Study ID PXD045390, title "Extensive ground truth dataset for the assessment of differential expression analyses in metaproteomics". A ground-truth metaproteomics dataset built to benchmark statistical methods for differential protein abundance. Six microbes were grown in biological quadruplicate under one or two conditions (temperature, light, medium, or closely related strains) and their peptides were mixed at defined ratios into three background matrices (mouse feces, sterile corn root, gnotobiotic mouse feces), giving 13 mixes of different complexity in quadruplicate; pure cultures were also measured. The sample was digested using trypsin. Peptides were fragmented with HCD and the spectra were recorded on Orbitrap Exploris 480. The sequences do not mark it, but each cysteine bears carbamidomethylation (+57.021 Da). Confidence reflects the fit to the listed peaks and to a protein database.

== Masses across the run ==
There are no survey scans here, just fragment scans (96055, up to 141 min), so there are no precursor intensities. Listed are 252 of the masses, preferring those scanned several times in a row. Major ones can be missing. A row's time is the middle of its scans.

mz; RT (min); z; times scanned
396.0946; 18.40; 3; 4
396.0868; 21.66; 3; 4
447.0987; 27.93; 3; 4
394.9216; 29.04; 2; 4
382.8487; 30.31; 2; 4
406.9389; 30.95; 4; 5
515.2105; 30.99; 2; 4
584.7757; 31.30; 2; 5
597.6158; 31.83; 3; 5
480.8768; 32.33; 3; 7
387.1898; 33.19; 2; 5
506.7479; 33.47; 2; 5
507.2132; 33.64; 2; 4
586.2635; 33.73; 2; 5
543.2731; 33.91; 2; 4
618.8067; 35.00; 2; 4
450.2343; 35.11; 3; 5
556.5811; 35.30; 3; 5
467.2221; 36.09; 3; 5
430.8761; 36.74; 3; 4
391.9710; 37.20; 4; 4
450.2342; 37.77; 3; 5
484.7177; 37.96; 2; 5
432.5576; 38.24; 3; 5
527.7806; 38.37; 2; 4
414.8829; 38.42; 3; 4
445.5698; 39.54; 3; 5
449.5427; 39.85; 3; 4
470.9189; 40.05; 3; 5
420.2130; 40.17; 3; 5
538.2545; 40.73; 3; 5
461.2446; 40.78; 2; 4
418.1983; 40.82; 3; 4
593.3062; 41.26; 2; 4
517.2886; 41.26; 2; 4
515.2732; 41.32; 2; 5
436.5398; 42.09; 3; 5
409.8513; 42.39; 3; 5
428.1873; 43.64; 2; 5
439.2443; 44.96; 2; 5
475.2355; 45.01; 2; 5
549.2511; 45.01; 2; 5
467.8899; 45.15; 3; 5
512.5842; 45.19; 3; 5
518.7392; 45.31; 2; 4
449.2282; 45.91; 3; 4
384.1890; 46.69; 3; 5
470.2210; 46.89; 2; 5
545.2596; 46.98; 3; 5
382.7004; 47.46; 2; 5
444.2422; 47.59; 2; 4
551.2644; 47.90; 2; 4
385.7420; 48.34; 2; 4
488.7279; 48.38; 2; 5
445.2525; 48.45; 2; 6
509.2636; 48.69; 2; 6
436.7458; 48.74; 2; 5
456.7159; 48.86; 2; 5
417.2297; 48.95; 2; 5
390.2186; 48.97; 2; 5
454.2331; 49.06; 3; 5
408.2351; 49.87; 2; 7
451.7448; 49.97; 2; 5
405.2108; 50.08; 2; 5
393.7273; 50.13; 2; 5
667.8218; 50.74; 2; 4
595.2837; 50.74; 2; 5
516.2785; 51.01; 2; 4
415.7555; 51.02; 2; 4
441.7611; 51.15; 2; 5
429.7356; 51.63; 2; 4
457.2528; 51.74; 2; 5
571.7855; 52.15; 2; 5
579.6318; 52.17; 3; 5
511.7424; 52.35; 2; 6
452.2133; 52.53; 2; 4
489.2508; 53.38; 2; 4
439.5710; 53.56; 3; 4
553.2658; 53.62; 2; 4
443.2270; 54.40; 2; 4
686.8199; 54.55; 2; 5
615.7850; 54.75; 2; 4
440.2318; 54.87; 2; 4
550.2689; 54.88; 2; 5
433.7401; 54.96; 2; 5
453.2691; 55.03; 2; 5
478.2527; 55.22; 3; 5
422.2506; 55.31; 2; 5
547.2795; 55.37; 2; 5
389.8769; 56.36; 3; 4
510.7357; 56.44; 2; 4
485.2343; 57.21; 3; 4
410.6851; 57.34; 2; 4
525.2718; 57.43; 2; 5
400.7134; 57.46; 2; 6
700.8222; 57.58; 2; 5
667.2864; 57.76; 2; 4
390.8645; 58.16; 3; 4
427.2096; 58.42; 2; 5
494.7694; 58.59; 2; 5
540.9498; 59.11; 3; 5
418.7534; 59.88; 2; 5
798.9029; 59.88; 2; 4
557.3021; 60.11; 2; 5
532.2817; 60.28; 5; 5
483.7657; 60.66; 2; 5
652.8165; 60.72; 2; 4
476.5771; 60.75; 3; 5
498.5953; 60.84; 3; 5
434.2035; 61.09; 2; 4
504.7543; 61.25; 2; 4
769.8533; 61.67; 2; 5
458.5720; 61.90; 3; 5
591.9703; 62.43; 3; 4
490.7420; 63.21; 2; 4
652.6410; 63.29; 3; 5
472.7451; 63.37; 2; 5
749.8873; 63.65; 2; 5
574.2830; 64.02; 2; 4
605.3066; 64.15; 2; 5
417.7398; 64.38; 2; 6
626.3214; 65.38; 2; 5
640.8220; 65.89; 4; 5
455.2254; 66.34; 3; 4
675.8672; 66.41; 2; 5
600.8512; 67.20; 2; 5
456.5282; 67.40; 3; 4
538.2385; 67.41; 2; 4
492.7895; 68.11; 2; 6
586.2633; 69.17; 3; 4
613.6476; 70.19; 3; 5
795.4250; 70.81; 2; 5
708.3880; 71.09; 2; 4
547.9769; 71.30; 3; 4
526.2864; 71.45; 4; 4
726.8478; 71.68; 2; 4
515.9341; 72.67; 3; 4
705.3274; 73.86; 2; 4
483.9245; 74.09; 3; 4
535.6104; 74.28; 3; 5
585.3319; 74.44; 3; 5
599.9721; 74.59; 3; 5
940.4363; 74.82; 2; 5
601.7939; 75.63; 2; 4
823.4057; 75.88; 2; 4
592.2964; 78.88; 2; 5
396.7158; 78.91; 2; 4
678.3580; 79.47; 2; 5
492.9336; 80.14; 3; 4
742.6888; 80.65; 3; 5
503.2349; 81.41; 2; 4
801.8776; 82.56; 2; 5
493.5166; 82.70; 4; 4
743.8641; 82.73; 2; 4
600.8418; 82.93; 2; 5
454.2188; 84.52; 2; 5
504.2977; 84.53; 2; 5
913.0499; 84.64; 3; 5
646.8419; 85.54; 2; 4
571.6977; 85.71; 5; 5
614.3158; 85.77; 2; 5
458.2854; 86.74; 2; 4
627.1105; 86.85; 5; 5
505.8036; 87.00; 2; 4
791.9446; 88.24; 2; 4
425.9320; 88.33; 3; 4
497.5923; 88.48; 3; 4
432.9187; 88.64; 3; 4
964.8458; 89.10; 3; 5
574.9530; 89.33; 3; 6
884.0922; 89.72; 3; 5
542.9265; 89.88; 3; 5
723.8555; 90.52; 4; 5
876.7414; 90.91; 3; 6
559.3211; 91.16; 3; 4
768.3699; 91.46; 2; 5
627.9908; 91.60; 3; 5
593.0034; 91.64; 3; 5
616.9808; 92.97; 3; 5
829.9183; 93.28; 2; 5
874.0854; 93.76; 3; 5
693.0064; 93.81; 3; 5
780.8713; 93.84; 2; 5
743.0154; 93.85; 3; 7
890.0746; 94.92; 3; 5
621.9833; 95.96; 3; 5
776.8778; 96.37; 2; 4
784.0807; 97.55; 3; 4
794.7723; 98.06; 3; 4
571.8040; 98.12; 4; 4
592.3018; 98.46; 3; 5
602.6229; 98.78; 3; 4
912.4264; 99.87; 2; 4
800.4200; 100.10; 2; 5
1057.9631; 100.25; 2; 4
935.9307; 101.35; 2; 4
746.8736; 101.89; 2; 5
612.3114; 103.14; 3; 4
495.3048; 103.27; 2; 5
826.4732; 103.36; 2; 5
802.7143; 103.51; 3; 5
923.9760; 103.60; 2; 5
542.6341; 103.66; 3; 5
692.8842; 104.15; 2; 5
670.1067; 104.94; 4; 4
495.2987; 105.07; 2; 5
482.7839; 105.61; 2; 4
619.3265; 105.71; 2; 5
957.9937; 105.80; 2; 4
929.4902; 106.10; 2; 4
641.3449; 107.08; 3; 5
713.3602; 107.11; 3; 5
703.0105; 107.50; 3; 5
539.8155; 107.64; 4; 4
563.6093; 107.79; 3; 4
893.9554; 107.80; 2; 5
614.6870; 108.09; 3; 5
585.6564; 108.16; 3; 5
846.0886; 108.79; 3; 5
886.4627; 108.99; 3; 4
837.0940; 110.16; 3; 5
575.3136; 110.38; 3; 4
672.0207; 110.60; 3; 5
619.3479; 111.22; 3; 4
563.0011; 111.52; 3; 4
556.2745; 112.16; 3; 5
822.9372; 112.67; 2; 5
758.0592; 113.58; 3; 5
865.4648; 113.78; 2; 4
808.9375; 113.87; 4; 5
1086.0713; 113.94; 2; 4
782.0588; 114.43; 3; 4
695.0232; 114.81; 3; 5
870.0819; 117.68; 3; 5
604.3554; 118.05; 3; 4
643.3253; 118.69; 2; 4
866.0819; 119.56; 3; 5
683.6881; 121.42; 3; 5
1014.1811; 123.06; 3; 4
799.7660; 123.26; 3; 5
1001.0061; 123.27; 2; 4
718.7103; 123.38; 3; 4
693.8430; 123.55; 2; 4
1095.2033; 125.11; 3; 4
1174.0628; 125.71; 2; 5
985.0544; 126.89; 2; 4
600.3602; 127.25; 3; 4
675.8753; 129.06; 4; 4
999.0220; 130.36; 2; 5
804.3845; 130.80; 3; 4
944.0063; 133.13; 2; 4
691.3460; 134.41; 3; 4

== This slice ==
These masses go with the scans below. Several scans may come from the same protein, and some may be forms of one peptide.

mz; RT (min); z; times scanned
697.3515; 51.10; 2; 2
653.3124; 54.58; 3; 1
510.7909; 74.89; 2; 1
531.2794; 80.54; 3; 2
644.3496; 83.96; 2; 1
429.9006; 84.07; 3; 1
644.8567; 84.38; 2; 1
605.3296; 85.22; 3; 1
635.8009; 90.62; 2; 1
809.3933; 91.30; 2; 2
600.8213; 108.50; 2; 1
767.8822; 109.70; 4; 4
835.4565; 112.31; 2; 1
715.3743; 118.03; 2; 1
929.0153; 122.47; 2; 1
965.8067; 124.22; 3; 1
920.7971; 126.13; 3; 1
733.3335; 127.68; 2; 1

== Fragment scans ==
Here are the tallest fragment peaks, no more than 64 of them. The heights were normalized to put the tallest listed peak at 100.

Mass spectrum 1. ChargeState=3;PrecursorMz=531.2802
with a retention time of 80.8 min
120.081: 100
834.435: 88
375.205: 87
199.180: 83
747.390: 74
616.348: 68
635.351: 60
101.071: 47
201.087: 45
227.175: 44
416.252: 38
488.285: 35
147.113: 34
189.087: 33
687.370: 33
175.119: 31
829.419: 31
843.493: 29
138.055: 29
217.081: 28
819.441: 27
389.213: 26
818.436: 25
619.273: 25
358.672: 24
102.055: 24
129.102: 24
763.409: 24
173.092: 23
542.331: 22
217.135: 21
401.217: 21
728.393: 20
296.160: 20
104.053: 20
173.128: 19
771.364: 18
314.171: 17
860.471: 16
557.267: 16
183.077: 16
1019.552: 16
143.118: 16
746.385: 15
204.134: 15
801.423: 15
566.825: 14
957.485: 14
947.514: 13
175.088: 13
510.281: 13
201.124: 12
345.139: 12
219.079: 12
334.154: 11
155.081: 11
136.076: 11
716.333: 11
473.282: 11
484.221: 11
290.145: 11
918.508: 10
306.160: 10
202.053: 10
Potential peptides: {"FERGEPLQFVVDR": "99%"}
Source protein: 2-hydroxyacid dehydrogenase (RL0189, Q1MMX4, Rhizobium johnstonii)
Identified fragments: 101.071 -> Imm-Q, 102.055 -> Imm-E, 120.081 -> Imm-F, 175.119 -> y1+, 290.145 -> y2+, 358.672 -> b6++, 389.213 -> y3+, 488.285 -> y4+, 635.351 -> y5+, 716.333 -> b6+, 746.385 -> y6-NH3+, 763.409 -> y6+, 801.423 -> a7+, 829.419 -> b7+, 957.485 -> b8+
Likely co-fragmented peptide: EAIMGAIPMK (2+), giving 147.113 -> y1+, 201.087 -> b2+, 314.171 -> b3+, 375.205 -> y3+, 616.348 -> y6+, 747.390 -> y7+, 860.471 -> y8+

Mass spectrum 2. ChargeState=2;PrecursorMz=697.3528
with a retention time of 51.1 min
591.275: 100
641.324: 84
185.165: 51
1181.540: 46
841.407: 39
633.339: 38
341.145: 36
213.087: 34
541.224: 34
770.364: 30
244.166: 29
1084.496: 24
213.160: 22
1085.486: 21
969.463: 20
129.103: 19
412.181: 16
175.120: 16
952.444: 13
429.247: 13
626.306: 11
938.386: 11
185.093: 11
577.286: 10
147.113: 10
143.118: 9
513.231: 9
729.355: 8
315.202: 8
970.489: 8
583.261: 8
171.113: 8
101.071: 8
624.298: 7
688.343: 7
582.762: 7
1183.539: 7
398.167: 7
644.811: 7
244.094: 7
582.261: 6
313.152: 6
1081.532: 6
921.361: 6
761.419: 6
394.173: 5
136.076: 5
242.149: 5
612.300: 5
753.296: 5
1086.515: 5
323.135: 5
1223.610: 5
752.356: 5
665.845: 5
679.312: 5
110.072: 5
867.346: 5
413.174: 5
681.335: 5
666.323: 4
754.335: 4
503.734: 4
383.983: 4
Potential peptides: {"LVPDQAEPDNAPK": "99%"}
Source protein: Transmembrane transporter (RL3492, Q1MDJ7, Rhizobium johnstonii)
Identified fragments: 101.071 -> Imm-Q, 129.103 -> y1-H2O+, 147.113 -> y1+, 185.093 -> internal PD-CO, 185.165 -> a2+, 213.087 -> internal PD, 213.160 -> b2+, 244.094 -> internal DQ, 244.166 -> y2+, 315.202 -> y3+, 341.145 -> internal PDQ, 398.167 -> internal PDNA, 412.181 -> internal PDQA, 429.247 -> y4+, 541.224 -> internal PDQAE, 582.762 -> y11-NH3++, 583.261 -> y11-NH3++ M+1, 591.275 -> y11++, 624.298 -> y6-NH3+, 641.324 -> y6+, 688.343 -> precursor-H2O++, 752.356 -> y7-H2O+, 770.364 -> y7+, 841.407 -> y8+, 952.444 -> y9-NH3+, 969.463 -> y9+, 1084.496 -> y10+, 1181.540 -> y11+

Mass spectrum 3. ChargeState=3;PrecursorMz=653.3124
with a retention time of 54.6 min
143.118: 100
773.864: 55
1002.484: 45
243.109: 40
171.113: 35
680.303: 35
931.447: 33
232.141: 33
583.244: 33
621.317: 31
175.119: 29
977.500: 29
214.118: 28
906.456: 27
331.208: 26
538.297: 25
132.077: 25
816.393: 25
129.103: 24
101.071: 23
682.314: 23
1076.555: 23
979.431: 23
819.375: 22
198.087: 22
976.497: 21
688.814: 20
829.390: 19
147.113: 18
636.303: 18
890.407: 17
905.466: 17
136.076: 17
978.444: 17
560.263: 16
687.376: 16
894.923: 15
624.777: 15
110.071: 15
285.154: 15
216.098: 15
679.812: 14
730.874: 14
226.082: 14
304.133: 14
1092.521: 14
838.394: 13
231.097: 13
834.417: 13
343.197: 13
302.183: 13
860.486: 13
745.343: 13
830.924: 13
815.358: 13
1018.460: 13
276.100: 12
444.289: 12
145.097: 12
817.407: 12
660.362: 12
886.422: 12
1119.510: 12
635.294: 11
Potential peptides: {"GGVAGLSLDSM[+15.9949]DELATYSR": "30%", "something else": "70%"}
Source protein: Uncharacterized protein (CHLRE_13g604150v5, A0A2K3D1B2, Chlamydomonas reinhardtii), if the peptide is right
Identified fragments: 136.076 -> Imm-Y, 175.119 -> y1+, 214.118 -> b3+, 285.154 -> b4+, 1119.510 -> b12+

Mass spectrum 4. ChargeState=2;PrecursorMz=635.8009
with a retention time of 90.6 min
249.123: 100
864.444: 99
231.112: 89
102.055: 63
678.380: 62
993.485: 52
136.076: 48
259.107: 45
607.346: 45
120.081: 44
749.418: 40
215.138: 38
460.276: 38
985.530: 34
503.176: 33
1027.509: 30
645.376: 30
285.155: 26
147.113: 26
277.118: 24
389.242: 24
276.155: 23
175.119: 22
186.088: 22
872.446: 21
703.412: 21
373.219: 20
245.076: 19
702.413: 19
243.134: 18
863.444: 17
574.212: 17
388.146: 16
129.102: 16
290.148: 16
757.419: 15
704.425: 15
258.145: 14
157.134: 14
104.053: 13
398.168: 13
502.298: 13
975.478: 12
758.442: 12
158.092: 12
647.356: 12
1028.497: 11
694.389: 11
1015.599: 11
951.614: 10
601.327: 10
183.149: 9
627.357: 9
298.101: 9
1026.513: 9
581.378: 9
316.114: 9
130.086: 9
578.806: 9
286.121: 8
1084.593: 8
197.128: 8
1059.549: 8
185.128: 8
Potential peptides: none found

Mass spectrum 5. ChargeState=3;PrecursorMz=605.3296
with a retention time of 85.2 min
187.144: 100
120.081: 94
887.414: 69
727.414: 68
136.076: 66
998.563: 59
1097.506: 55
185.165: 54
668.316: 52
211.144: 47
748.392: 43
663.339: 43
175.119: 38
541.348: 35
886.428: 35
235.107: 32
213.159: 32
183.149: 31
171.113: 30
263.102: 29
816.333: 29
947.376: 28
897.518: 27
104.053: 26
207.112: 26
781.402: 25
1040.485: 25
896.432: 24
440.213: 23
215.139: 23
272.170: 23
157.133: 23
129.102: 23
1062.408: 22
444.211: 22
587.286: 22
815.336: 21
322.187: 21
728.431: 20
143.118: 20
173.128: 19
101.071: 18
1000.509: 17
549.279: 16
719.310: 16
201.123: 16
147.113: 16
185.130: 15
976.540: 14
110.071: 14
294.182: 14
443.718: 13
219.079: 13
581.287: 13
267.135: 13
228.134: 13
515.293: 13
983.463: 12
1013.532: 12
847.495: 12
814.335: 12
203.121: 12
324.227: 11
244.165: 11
Potential peptides: unassigned
Part of the spectrum fits: LGGSDLSCVFR (2+), giving 171.113 -> b2+, 175.119 -> y1+, 228.134 -> b3+, 322.187 -> y2+, 581.287 -> y4+, 668.316 -> y5+, 781.402 -> y6+, 896.432 -> y7+, 983.463 -> y8+, 1040.485 -> y9+, 1097.506 -> y10+

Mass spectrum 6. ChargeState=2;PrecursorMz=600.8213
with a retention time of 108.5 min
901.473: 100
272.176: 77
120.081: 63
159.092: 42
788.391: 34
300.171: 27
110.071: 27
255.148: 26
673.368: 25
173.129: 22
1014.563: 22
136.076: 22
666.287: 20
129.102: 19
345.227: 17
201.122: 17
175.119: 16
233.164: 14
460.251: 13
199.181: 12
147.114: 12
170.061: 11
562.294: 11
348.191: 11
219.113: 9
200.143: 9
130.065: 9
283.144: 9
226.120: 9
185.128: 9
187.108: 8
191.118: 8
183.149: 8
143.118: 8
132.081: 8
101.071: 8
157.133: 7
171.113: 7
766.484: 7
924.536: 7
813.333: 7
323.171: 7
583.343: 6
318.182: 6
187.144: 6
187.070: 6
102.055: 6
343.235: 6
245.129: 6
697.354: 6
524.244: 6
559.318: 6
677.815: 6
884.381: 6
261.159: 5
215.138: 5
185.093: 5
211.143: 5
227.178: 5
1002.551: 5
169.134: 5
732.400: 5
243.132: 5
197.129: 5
Potential peptides: {"WLLDNVDGLR": "99%"}
Source protein: Glycerol kinase (glpK, Q1M8P9, Rhizobium johnstonii)
Identified fragments: 143.118 -> internal GL-CO, 159.092 -> Imm-W, 171.113 -> internal GL, 175.119 -> y1+, 199.181 -> internal LL-CO, 227.178 -> internal LL, 272.176 -> a2+, 300.171 -> b2+, 345.227 -> y3+, 460.251 -> y4+, 559.318 -> y5+, 673.368 -> y6+, 788.391 -> y7+, 901.473 -> y8+, 1014.563 -> y9+

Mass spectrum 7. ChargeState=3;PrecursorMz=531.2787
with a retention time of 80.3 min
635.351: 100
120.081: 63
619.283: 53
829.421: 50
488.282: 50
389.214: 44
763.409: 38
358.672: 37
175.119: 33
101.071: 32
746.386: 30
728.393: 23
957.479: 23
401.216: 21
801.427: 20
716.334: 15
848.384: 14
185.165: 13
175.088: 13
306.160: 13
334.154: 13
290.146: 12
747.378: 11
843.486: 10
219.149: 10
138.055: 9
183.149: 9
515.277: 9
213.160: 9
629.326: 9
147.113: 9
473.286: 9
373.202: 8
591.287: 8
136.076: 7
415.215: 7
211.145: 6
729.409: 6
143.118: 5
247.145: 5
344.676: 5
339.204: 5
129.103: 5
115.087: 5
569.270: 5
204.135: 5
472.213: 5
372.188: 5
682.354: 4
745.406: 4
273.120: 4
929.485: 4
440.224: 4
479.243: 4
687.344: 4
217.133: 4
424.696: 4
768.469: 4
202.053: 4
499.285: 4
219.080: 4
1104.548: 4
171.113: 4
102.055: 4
Same precursor as scan 1 and at about the same time. Shared peaks include that scan's b7+, b8+, y1+, y2+, y3+, y4+, y5+ and y6+.
Potential peptides: {"FERGEPLQFVVDR": "99%"}
Source protein: 2-hydroxyacid dehydrogenase (RL0189, Q1MMX4, Rhizobium johnstonii)
Identified fragments: 101.071 -> Imm-Q, 102.055 -> Imm-E, 120.081 -> Imm-F, 175.119 -> y1+, 183.149 -> internal PL-CO, 211.145 -> internal PL, 219.149 -> internal FV-CO, 247.145 -> internal FV, 273.120 -> y2-NH3+, 290.146 -> y2+, 339.204 -> internal PLQ, 358.672 -> b6++, 372.188 -> y3-NH3+, 373.202 -> y6-H2O++, 389.214 -> y3+, 415.215 -> b7++, 440.224 -> internal RGEP, 472.213 -> internal ERGE, 479.243 -> b8++, 488.282 -> y4+, 591.287 -> a5+, 619.283 -> b5+, 635.351 -> y5+, 716.334 -> b6+, 745.406 -> y6-H2O+, 746.386 -> y6-NH3+, 763.409 -> y6+, 801.427 -> a7+, 829.421 -> b7+, 929.485 -> a8+, 957.479 -> b8+, 1104.548 -> b9+

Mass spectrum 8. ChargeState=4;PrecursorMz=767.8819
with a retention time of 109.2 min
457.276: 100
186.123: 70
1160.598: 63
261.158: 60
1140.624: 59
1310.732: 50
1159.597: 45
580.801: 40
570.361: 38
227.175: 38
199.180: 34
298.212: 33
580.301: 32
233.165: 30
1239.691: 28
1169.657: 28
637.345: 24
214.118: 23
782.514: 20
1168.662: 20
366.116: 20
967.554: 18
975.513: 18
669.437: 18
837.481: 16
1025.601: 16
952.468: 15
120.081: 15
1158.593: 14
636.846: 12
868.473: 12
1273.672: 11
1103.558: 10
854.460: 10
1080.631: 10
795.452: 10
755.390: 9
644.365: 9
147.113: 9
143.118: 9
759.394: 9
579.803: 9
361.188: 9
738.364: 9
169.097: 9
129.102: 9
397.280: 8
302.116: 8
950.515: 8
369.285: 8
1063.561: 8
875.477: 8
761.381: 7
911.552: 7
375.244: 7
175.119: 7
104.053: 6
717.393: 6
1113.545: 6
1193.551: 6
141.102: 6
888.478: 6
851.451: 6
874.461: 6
Potential peptides: {"NVFITPHDAAVSEENALFCHVETQIAR": "60%", "something else": "40%"}
Source protein: 2-hydroxyacid dehydrogenase (RL0189, Q1MMX4, Rhizobium johnstonii), if the peptide is right
Identified fragments: 120.081 -> Imm-F, 175.119 -> y1+, 186.123 -> a2+, 214.118 -> b2+, 361.188 -> b3+, 717.393 -> y6+, 952.468 -> y16++, 1113.545 -> y9+

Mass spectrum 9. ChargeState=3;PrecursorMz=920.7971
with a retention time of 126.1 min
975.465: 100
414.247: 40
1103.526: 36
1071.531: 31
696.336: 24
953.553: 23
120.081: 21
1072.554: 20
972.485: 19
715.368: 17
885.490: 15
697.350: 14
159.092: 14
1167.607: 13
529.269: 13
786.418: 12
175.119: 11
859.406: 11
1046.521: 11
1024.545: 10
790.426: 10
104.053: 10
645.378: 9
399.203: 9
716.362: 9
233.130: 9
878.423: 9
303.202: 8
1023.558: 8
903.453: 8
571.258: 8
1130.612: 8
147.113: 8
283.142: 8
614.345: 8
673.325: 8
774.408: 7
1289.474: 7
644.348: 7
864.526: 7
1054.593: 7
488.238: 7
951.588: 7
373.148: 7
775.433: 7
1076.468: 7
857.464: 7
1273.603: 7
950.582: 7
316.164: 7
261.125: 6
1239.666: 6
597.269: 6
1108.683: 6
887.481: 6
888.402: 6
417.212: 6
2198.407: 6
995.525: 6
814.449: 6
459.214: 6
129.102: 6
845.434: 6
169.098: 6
Potential peptides: {"ADPGQQVYIVPAFTGLGAPYWDPAAR": "90%"}
Source protein: Glycerol kinase (glpK, Q1M8P9, Rhizobium johnstonii)
Identified fragments: 120.081 -> Imm-F, 159.092 -> Imm-W, 169.098 -> internal PA, 175.119 -> y1+, 233.130 -> internal PY-CO, 261.125 -> internal PY, 283.142 -> internal PGQ, 316.164 -> internal PAF, 414.247 -> y4+, 417.212 -> internal PAFT, 488.238 -> y8++, 529.269 -> y5+, 597.269 -> b6+, 696.336 -> b7+, 697.350 -> y6-H2O+, 845.434 -> y16++, 859.406 -> b8+, 878.423 -> y7+, 972.485 -> b9+, 975.465 -> y8+, 1046.521 -> y9+, 1071.531 -> b10+, 1103.526 -> y10+

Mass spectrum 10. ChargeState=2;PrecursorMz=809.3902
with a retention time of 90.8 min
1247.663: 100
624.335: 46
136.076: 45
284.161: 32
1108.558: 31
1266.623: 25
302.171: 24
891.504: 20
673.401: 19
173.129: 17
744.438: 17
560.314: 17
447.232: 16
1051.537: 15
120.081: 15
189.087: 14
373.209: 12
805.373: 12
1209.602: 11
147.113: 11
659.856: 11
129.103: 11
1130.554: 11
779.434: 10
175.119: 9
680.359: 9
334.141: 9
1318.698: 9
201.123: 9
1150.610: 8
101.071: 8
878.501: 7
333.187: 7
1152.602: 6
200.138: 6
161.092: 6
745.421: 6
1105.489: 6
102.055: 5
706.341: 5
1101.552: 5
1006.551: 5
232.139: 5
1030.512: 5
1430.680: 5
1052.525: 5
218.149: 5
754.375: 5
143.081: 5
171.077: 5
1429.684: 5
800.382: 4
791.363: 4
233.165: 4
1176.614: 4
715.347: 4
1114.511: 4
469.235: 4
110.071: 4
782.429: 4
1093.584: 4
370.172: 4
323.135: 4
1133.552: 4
Potential peptides: {"STYGTGCFALLNTGR": "99%"}
Source protein: Glycerol kinase (glpK, Q1M8P9, Rhizobium johnstonii)
Identified fragments: 120.081 -> Imm-F, 136.076 -> Imm-Y, 161.092 -> a2+, 171.077 -> b2-H2O+, 175.119 -> y1+, 189.087 -> b2+, 232.139 -> y2+, 333.187 -> y3+, 334.141 -> b3-H2O+, 447.232 -> y4+, 560.314 -> y5+, 673.401 -> y6+, 706.341 -> y13-H2O++, 715.347 -> y13++, 744.438 -> y7+, 800.382 -> precursor-H2O++, 891.504 -> y8+, 1051.537 -> y9+, 1108.558 -> y10+, 1209.602 -> y11+, 1266.623 -> y12+, 1429.684 -> y13+, 1430.680 -> y13+ M+1

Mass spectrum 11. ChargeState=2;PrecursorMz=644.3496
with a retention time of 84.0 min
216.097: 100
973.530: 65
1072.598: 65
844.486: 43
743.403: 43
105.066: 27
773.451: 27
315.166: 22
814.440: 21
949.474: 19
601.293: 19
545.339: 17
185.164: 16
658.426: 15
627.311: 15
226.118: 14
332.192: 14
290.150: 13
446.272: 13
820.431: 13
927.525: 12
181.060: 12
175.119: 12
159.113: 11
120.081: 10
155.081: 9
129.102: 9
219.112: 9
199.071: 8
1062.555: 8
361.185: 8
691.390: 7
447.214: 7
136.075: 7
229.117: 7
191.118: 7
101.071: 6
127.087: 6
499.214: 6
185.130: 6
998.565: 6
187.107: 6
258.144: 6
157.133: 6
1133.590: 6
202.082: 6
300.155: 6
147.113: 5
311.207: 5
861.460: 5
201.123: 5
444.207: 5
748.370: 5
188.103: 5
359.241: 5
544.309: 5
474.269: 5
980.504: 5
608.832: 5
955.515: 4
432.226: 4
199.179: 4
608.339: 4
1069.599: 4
Potential peptides: {"SQVEADIVSAIR": "99%"}
Source protein: 2-hydroxyacid dehydrogenase (RL0189, Q1MMX4, Rhizobium johnstonii)
Identified fragments: 101.071 -> Imm-Q, 157.133 -> internal AI-CO, 159.113 -> internal VS-CO, 175.119 -> y1+, 185.130 -> internal AI, 187.107 -> internal VS, 188.103 -> a2+, 199.071 -> b2-NH3+, 201.123 -> internal VE-CO, 216.097 -> b2+, 229.117 -> internal VE, 258.144 -> internal VSA, 300.155 -> internal VEA, 315.166 -> b3+, 359.241 -> y3+, 444.207 -> b4+, 446.272 -> y4+, 545.339 -> y5+, 658.426 -> y6+, 773.451 -> y7+, 844.486 -> y8+, 955.515 -> y9-H2O+, 973.530 -> y9+, 1072.598 -> y10+
Likely co-fragmented peptide: AFAALAPSGVEVR (2+), giving 219.112 -> b2+, 290.150 -> b3+, 361.185 -> b4+, 474.269 -> b5+, 743.403 -> y7+, 814.440 -> y8+, 927.525 -> y9+, 998.565 -> y10+, 1069.599 -> y11+

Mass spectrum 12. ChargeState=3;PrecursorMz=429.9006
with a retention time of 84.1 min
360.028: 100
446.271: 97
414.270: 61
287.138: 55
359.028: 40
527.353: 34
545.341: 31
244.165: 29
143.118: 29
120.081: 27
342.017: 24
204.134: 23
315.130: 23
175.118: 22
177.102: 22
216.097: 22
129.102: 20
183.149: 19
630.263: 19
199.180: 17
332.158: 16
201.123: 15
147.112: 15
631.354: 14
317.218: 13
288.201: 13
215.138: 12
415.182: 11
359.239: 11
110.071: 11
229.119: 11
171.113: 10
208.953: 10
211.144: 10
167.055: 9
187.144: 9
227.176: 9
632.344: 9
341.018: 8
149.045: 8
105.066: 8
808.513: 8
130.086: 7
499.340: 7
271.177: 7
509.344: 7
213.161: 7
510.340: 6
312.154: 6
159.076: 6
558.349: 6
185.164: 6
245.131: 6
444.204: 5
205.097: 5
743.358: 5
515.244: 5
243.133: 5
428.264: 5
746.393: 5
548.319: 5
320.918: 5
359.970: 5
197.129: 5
Same neutral mass as scan 11, at another charge and at about the same time. The peaks in common include scan 11's b2+, b4+, y1+, y3+, y4+ and y5+.
Potential peptides: {"SQVEADIVSAIR": "99%"}
Source protein: 2-hydroxyacid dehydrogenase (RL0189, Q1MMX4, Rhizobium johnstonii)
Identified fragments: 175.118 -> y1+, 216.097 -> b2+, 271.177 -> y2-NH3+, 288.201 -> y2+, 359.239 -> y3+, 415.182 -> internal VEAD, 428.264 -> y4-H2O+, 444.204 -> b4+, 446.271 -> y4+, 515.244 -> b5+, 545.341 -> y5+, 630.263 -> b6+, 743.358 -> b7+

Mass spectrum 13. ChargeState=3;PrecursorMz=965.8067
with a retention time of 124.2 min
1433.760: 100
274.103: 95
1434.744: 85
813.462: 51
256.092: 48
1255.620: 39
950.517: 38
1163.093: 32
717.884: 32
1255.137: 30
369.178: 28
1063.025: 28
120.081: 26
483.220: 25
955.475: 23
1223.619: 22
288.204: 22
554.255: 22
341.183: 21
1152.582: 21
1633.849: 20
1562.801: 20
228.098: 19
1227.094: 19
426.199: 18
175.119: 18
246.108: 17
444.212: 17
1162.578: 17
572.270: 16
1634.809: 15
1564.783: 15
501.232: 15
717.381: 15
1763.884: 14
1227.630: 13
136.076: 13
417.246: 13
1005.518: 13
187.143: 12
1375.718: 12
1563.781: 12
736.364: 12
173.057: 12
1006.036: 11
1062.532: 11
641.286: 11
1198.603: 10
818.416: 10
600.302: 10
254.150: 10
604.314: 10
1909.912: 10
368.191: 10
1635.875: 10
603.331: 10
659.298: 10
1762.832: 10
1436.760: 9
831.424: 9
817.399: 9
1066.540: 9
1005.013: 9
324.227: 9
Potential peptides: {"DGTLGGASLDVFEAEPLASDHPLWELR": "99%"}
Source protein: 2-hydroxyacid dehydrogenase (RL0189, Q1MMX4, Rhizobium johnstonii)
Identified fragments: 120.081 -> Imm-F, 173.057 -> b2+, 175.119 -> y1+, 246.108 -> a3+, 256.092 -> b3-H2O+, 274.103 -> b3+, 288.204 -> y2+, 369.178 -> b4-H2O+, 417.246 -> y3+, 426.199 -> b5-H2O+, 444.212 -> b5+, 483.220 -> b6-H2O+, 501.232 -> b6+, 554.255 -> b7-H2O+, 572.270 -> b7+, 603.331 -> y4+, 641.286 -> b8-H2O+, 659.298 -> b8+, 717.381 -> y12++, 813.462 -> y6+, 950.517 -> y7+, 955.475 -> y16++, 1005.013 -> y17++, 1005.518 -> y17++ M+1, 1062.532 -> y18++, 1063.025 -> y18++ M+1, 1152.582 -> y9+, 1162.578 -> y20++, 1223.619 -> y10+, 1255.137 -> y23++, 1433.760 -> y12+, 1562.801 -> y13+, 1633.849 -> y14+

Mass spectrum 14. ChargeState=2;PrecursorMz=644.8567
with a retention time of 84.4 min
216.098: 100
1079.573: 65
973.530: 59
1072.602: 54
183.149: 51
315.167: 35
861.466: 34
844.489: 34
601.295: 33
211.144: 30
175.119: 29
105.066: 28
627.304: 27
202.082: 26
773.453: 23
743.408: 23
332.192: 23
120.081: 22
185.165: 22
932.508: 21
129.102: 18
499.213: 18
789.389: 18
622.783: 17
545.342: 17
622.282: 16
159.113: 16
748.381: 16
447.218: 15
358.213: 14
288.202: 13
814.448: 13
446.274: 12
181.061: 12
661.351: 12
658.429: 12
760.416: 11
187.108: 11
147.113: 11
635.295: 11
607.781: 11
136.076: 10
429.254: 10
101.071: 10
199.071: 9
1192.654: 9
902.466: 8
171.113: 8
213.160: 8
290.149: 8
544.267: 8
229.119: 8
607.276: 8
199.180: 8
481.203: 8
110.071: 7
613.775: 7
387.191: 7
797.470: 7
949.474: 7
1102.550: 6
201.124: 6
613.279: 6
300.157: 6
Potential peptides: {"SQVEADIVSAIR with an M+1 precursor": "90%"}
Source protein: 2-hydroxyacid dehydrogenase (RL0189, Q1MMX4, Rhizobium johnstonii)
Identified fragments: 101.071 -> Imm-Q, 175.119 -> y1+, 199.071 -> b2-NH3+, 216.098 -> b2+, 288.202 -> y2+, 300.157 -> internal VEA, 315.167 -> b3+, 446.274 -> y4+, 545.342 -> y5+, 658.429 -> y6+, 773.453 -> y7+, 844.489 -> y8+, 973.530 -> y9+, 1072.602 -> y10+

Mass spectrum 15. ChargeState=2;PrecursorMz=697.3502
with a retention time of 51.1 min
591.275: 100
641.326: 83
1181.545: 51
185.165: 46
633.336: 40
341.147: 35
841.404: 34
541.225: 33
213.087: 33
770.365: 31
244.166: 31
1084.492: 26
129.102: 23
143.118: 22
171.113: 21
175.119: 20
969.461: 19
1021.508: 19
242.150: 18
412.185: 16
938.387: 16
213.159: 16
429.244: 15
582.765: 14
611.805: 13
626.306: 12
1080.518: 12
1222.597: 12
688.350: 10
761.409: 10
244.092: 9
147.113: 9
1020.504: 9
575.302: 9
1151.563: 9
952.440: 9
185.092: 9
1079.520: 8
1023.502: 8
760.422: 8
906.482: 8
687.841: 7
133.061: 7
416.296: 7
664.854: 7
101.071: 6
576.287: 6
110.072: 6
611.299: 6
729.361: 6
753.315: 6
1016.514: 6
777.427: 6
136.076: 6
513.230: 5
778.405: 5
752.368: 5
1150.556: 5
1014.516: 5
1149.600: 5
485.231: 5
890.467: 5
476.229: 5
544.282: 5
Same precursor as scan 2 and at about the same time. Recurring here: scan 2's y4+, y6+, y7+, y8+, y9+, y10+, y11+ and y11++.
Potential peptides: {"LVPDQAEPDNAPK": "99%"}
Source protein: Transmembrane transporter (RL3492, Q1MDJ7, Rhizobium johnstonii)
Identified fragments: 101.071 -> Imm-Q, 129.102 -> y1-H2O+, 147.113 -> y1+, 185.092 -> internal PD-CO, 185.165 -> a2+, 213.087 -> internal PD, 213.159 -> b2+, 244.092 -> internal DQ, 244.166 -> y2+, 341.147 -> internal PDQ, 412.185 -> internal PDQA, 429.244 -> y4+, 476.229 -> y9-H2O++, 485.231 -> y9++, 541.225 -> internal PDQAE, 582.765 -> y11-NH3++, 591.275 -> y11++, 641.326 -> y6+, 688.350 -> precursor-H2O++, 770.365 -> y7+, 841.404 -> y8+, 952.440 -> y9-NH3+, 969.461 -> y9+, 1084.492 -> y10+, 1181.545 -> y11+

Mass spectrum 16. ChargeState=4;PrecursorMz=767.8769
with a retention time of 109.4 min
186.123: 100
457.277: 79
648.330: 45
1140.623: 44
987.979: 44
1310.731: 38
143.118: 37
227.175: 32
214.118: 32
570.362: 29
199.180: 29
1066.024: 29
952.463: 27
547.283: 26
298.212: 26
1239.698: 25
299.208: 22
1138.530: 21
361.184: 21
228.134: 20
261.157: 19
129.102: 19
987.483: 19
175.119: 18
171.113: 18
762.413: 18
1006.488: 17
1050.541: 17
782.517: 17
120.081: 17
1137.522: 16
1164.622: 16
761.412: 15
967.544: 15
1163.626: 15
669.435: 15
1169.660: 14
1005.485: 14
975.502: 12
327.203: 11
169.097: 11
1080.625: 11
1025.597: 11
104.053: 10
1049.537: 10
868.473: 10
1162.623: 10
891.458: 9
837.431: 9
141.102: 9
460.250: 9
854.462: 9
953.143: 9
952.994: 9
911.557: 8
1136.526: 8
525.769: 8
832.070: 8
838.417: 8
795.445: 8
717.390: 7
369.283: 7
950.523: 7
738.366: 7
Potential peptides: {"NVFITPHDAAVSEENALFCHVETQIAR": "60%", "something else": "40%"}
Source protein: 2-hydroxyacid dehydrogenase (RL0189, Q1MMX4, Rhizobium johnstonii), if the peptide is right
Identified fragments: 120.081 -> Imm-F, 175.119 -> y1+, 186.123 -> a2+, 214.118 -> b2+, 361.184 -> b3+, 717.390 -> y6+, 832.070 -> y22+++, 952.463 -> y16++
Likely co-fragmented peptide: GLGVAEVSHQAIMDELTSVADR (3+), giving 171.113 -> b2+, 228.134 -> b3+, 327.203 -> b4+, 460.250 -> y4+, 547.283 -> y5+, 648.330 -> y6+, 761.412 -> y7+, 1005.485 -> y9+, 1049.537 -> b11+, 1136.526 -> y10+, 1162.623 -> b12+

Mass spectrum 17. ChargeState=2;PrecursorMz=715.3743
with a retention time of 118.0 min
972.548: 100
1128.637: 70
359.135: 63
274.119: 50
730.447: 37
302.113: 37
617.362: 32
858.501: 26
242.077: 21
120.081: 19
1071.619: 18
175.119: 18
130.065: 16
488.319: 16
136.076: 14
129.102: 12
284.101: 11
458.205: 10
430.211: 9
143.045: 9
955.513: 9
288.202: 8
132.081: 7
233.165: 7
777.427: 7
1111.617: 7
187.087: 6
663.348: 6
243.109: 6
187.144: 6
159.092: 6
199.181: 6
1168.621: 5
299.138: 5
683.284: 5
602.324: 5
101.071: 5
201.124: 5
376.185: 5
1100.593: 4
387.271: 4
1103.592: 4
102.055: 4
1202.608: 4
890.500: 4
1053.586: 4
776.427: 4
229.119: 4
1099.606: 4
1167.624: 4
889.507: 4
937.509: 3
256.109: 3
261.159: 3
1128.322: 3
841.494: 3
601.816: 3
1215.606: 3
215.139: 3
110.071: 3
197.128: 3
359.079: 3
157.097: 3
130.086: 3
Potential peptides: {"DWGVNQLETVLR": "99%"}
Source protein: Glycerol kinase (glpK, Q1M8P9, Rhizobium johnstonii)
Identified fragments: 101.071 -> Imm-Q, 102.055 -> Imm-E, 129.102 -> internal GV-CO, 157.097 -> internal GV, 159.092 -> Imm-W, 175.119 -> y1+, 201.124 -> internal TV, 243.109 -> internal NQ, 274.119 -> a2+, 284.101 -> b2-H2O+, 288.202 -> y2+, 302.113 -> b2+, 359.135 -> b3+, 387.271 -> y3+, 430.211 -> a4+, 458.205 -> b4+, 488.319 -> y4+, 617.362 -> y5+, 683.284 -> b6-NH3+, 730.447 -> y6+, 858.501 -> y7+, 955.513 -> y8-NH3+, 972.548 -> y8+, 1071.619 -> y9+, 1111.617 -> y10-NH3+, 1128.637 -> y10+

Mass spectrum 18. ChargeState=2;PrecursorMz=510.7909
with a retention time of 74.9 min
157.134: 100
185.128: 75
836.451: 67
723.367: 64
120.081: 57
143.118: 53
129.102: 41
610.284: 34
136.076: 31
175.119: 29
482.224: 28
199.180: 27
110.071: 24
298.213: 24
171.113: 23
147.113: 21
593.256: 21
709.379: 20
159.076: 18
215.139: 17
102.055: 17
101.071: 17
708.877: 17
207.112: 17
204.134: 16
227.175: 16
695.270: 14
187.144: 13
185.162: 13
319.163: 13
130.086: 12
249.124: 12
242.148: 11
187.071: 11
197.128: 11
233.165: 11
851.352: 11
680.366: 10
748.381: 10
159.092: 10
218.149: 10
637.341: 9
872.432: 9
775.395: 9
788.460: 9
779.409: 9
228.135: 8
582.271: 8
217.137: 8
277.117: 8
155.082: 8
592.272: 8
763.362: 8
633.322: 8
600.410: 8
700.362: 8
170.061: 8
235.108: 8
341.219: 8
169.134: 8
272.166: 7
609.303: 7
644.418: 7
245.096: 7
Potential peptides: {"ALLLQYDGK": "99%"}
Source protein: Anti-sigma factor (RL0789, Q1ML70, Rhizobium johnstonii)
Identified fragments: 101.071 -> Imm-Q, 129.102 -> y1-H2O+, 130.086 -> y1-NH3+, 136.076 -> Imm-Y, 147.113 -> y1+, 157.134 -> a2+, 185.128 -> b2+, 199.180 -> internal LL-CO, 204.134 -> y2+, 227.175 -> internal LL, 242.148 -> internal LQ, 298.213 -> b3+, 319.163 -> y3+, 482.224 -> y4+, 592.272 -> y5-H2O+, 593.256 -> y5-NH3+, 610.284 -> y5+, 723.367 -> y6+, 836.451 -> y7+

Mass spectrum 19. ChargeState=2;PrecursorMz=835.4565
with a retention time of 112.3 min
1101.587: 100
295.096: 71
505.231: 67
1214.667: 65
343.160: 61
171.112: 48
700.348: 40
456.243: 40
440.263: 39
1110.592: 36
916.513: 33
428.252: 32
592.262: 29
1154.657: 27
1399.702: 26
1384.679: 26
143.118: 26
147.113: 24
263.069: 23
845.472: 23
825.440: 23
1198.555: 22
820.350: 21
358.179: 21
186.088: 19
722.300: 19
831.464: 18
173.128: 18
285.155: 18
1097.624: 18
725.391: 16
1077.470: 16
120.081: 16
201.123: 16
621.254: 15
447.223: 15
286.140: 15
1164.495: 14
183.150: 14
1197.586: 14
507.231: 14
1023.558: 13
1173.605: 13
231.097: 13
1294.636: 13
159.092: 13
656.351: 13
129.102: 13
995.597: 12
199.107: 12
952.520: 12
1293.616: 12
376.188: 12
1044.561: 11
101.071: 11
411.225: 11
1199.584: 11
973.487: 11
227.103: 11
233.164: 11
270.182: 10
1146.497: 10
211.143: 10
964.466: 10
Potential peptides: {"DGLGIIGQASEAGVLAAK": "90%"}
Source protein: Glycerol kinase (glpK, Q1M8P9, Rhizobium johnstonii)
Identified fragments: 101.071 -> Imm-Q, 129.102 -> y1-H2O+, 147.113 -> y1+, 201.123 -> y2-NH3+, 270.182 -> internal GVL, 286.140 -> b3+, 343.160 -> b4+, 428.252 -> a5+, 456.243 -> b5+, 825.440 -> b9+, 845.472 -> y9+, 916.513 -> y10+, 1044.561 -> y11+, 1101.587 -> y12+, 1214.667 -> y13+
Likely co-fragmented peptide: LFDALSANIADVPPAR (2+), giving 376.188 -> b3+, 440.263 -> y4+, 447.223 -> b4+, 725.391 -> y7+, 952.520 -> y9+, 1023.558 -> y10+, 1110.592 -> y11+

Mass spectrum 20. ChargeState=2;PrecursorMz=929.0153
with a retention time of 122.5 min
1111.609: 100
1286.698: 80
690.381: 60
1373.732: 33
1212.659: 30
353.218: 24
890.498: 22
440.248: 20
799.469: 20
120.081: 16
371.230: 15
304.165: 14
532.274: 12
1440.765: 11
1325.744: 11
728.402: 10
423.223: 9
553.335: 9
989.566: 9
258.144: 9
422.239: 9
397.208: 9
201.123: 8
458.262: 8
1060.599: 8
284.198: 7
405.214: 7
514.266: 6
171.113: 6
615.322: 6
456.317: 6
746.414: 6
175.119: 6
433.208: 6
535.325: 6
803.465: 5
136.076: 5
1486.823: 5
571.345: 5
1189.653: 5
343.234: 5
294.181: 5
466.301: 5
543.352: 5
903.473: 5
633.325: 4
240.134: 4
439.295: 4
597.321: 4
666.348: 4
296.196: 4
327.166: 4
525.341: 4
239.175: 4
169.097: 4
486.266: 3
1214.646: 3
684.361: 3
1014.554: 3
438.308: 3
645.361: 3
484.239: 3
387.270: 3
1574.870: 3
Potential peptides: {"LGLSLSPEAVSLPGIEFK": "90%"}
Source protein: Anti-sigma factor (RL0789, Q1ML70, Rhizobium johnstonii)
Identified fragments: 120.081 -> Imm-F, 171.113 -> b2+, 201.123 -> internal LS, 240.134 -> internal GLS-H2O, 258.144 -> internal GLS, 284.198 -> b3+, 294.181 -> y2+, 343.234 -> a4+, 353.218 -> b4-H2O+, 371.230 -> b4+, 397.208 -> internal PEAV, 405.214 -> y3-H2O+, 423.223 -> y3+, 466.301 -> b5-H2O+, 484.239 -> internal PEAVS, 543.352 -> a6+, 553.335 -> b6-H2O+, 571.345 -> b6+, 597.321 -> internal PEAVSL, 690.381 -> y6+, 803.465 -> y7+, 890.498 -> y8+, 989.566 -> y9+, 1060.599 -> y10+, 1189.653 -> y11+, 1286.698 -> y12+, 1373.732 -> y13+, 1486.823 -> y14+
Likely co-fragmented peptide: VGFLDLTPSQPTVDVLR (2+), giving 175.119 -> y1+, 304.165 -> b3+, 387.270 -> y3+, 532.274 -> b5+, 645.361 -> b6+, 799.469 -> y7+, 1014.554 -> y9+, 1111.609 -> y10+, 1212.659 -> y11+, 1325.744 -> y12+, 1440.765 -> y13+

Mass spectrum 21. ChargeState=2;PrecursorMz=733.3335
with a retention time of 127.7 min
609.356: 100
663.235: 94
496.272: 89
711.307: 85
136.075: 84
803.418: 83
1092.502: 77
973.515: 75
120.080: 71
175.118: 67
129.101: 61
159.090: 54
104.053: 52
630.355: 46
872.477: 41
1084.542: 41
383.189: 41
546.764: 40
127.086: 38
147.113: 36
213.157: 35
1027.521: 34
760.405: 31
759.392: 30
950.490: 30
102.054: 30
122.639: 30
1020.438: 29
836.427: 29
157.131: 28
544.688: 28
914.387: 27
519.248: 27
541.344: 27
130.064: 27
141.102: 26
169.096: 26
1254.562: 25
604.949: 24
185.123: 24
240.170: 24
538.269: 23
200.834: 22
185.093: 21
Potential peptides: no peptide assigned

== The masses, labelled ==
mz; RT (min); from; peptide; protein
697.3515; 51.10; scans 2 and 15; LVPDQAEPDNAPK; Transmembrane transporter (Q1MDJ7)
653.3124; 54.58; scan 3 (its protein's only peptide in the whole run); GGVAGLSLDSM[+15.9949]DELATYSR (only a guess); Uncharacterized protein (A0A2K3D1B2), if the peptide is right (rests on one peptide)
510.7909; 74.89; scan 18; ALLLQYDGK; Anti-sigma factor (Q1ML70)
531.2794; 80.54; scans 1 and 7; FERGEPLQFVVDR; 2-hydroxyacid dehydrogenase (Q1MMX4)
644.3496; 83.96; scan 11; SQVEADIVSAIR; 2-hydroxyacid dehydrogenase (Q1MMX4)
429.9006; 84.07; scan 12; SQVEADIVSAIR; 2-hydroxyacid dehydrogenase (Q1MMX4)
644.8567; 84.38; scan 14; SQVEADIVSAIR with an M+1 precursor; 2-hydroxyacid dehydrogenase (Q1MMX4)
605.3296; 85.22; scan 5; unlabelled; -
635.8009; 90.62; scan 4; unlabelled; -
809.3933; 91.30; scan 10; STYGTGCFALLNTGR; glpK
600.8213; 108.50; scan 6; WLLDNVDGLR; glpK
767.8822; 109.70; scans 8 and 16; NVFITPHDAAVSEENALFCHVETQIAR (uncertain); 2-hydroxyacid dehydrogenase (Q1MMX4), if the peptide is right
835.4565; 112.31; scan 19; DGLGIIGQASEAGVLAAK; glpK
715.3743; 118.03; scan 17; DWGVNQLETVLR; glpK
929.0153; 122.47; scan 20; LGLSLSPEAVSLPGIEFK; Anti-sigma factor (Q1ML70)
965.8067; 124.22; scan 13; DGTLGGASLDVFEAEPLASDHPLWELR; 2-hydroxyacid dehydrogenase (Q1MMX4)
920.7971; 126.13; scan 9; ADPGQQVYIVPAFTGLGAPYWDPAAR; glpK
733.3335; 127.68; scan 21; unlabelled; -

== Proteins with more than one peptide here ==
- Scans 1, 7, 11, 12, 13 and 14: 3 peptides of 2-hydroxyacid dehydrogenase (RL0189, Q1MMX4, Rhizobium johnstonii). These scans cover residues 237-275 and 303-315 of its 319 residues. Scans 8 and 16 may belong here too.
- Scans 6, 9, 10, 17 and 19: 5 peptides of Glycerol kinase (glpK, Q1M8P9, Rhizobium johnstonii). These scans cover residues 142-151, 261-275, 316-359 and 396-407 of its 500 residues.
- Scans 18 and 20: 2 peptides of Anti-sigma factor (RL0789, Q1ML70, Rhizobium johnstonii). These scans cover residues 167-184 and 186-194 of its 267 residues.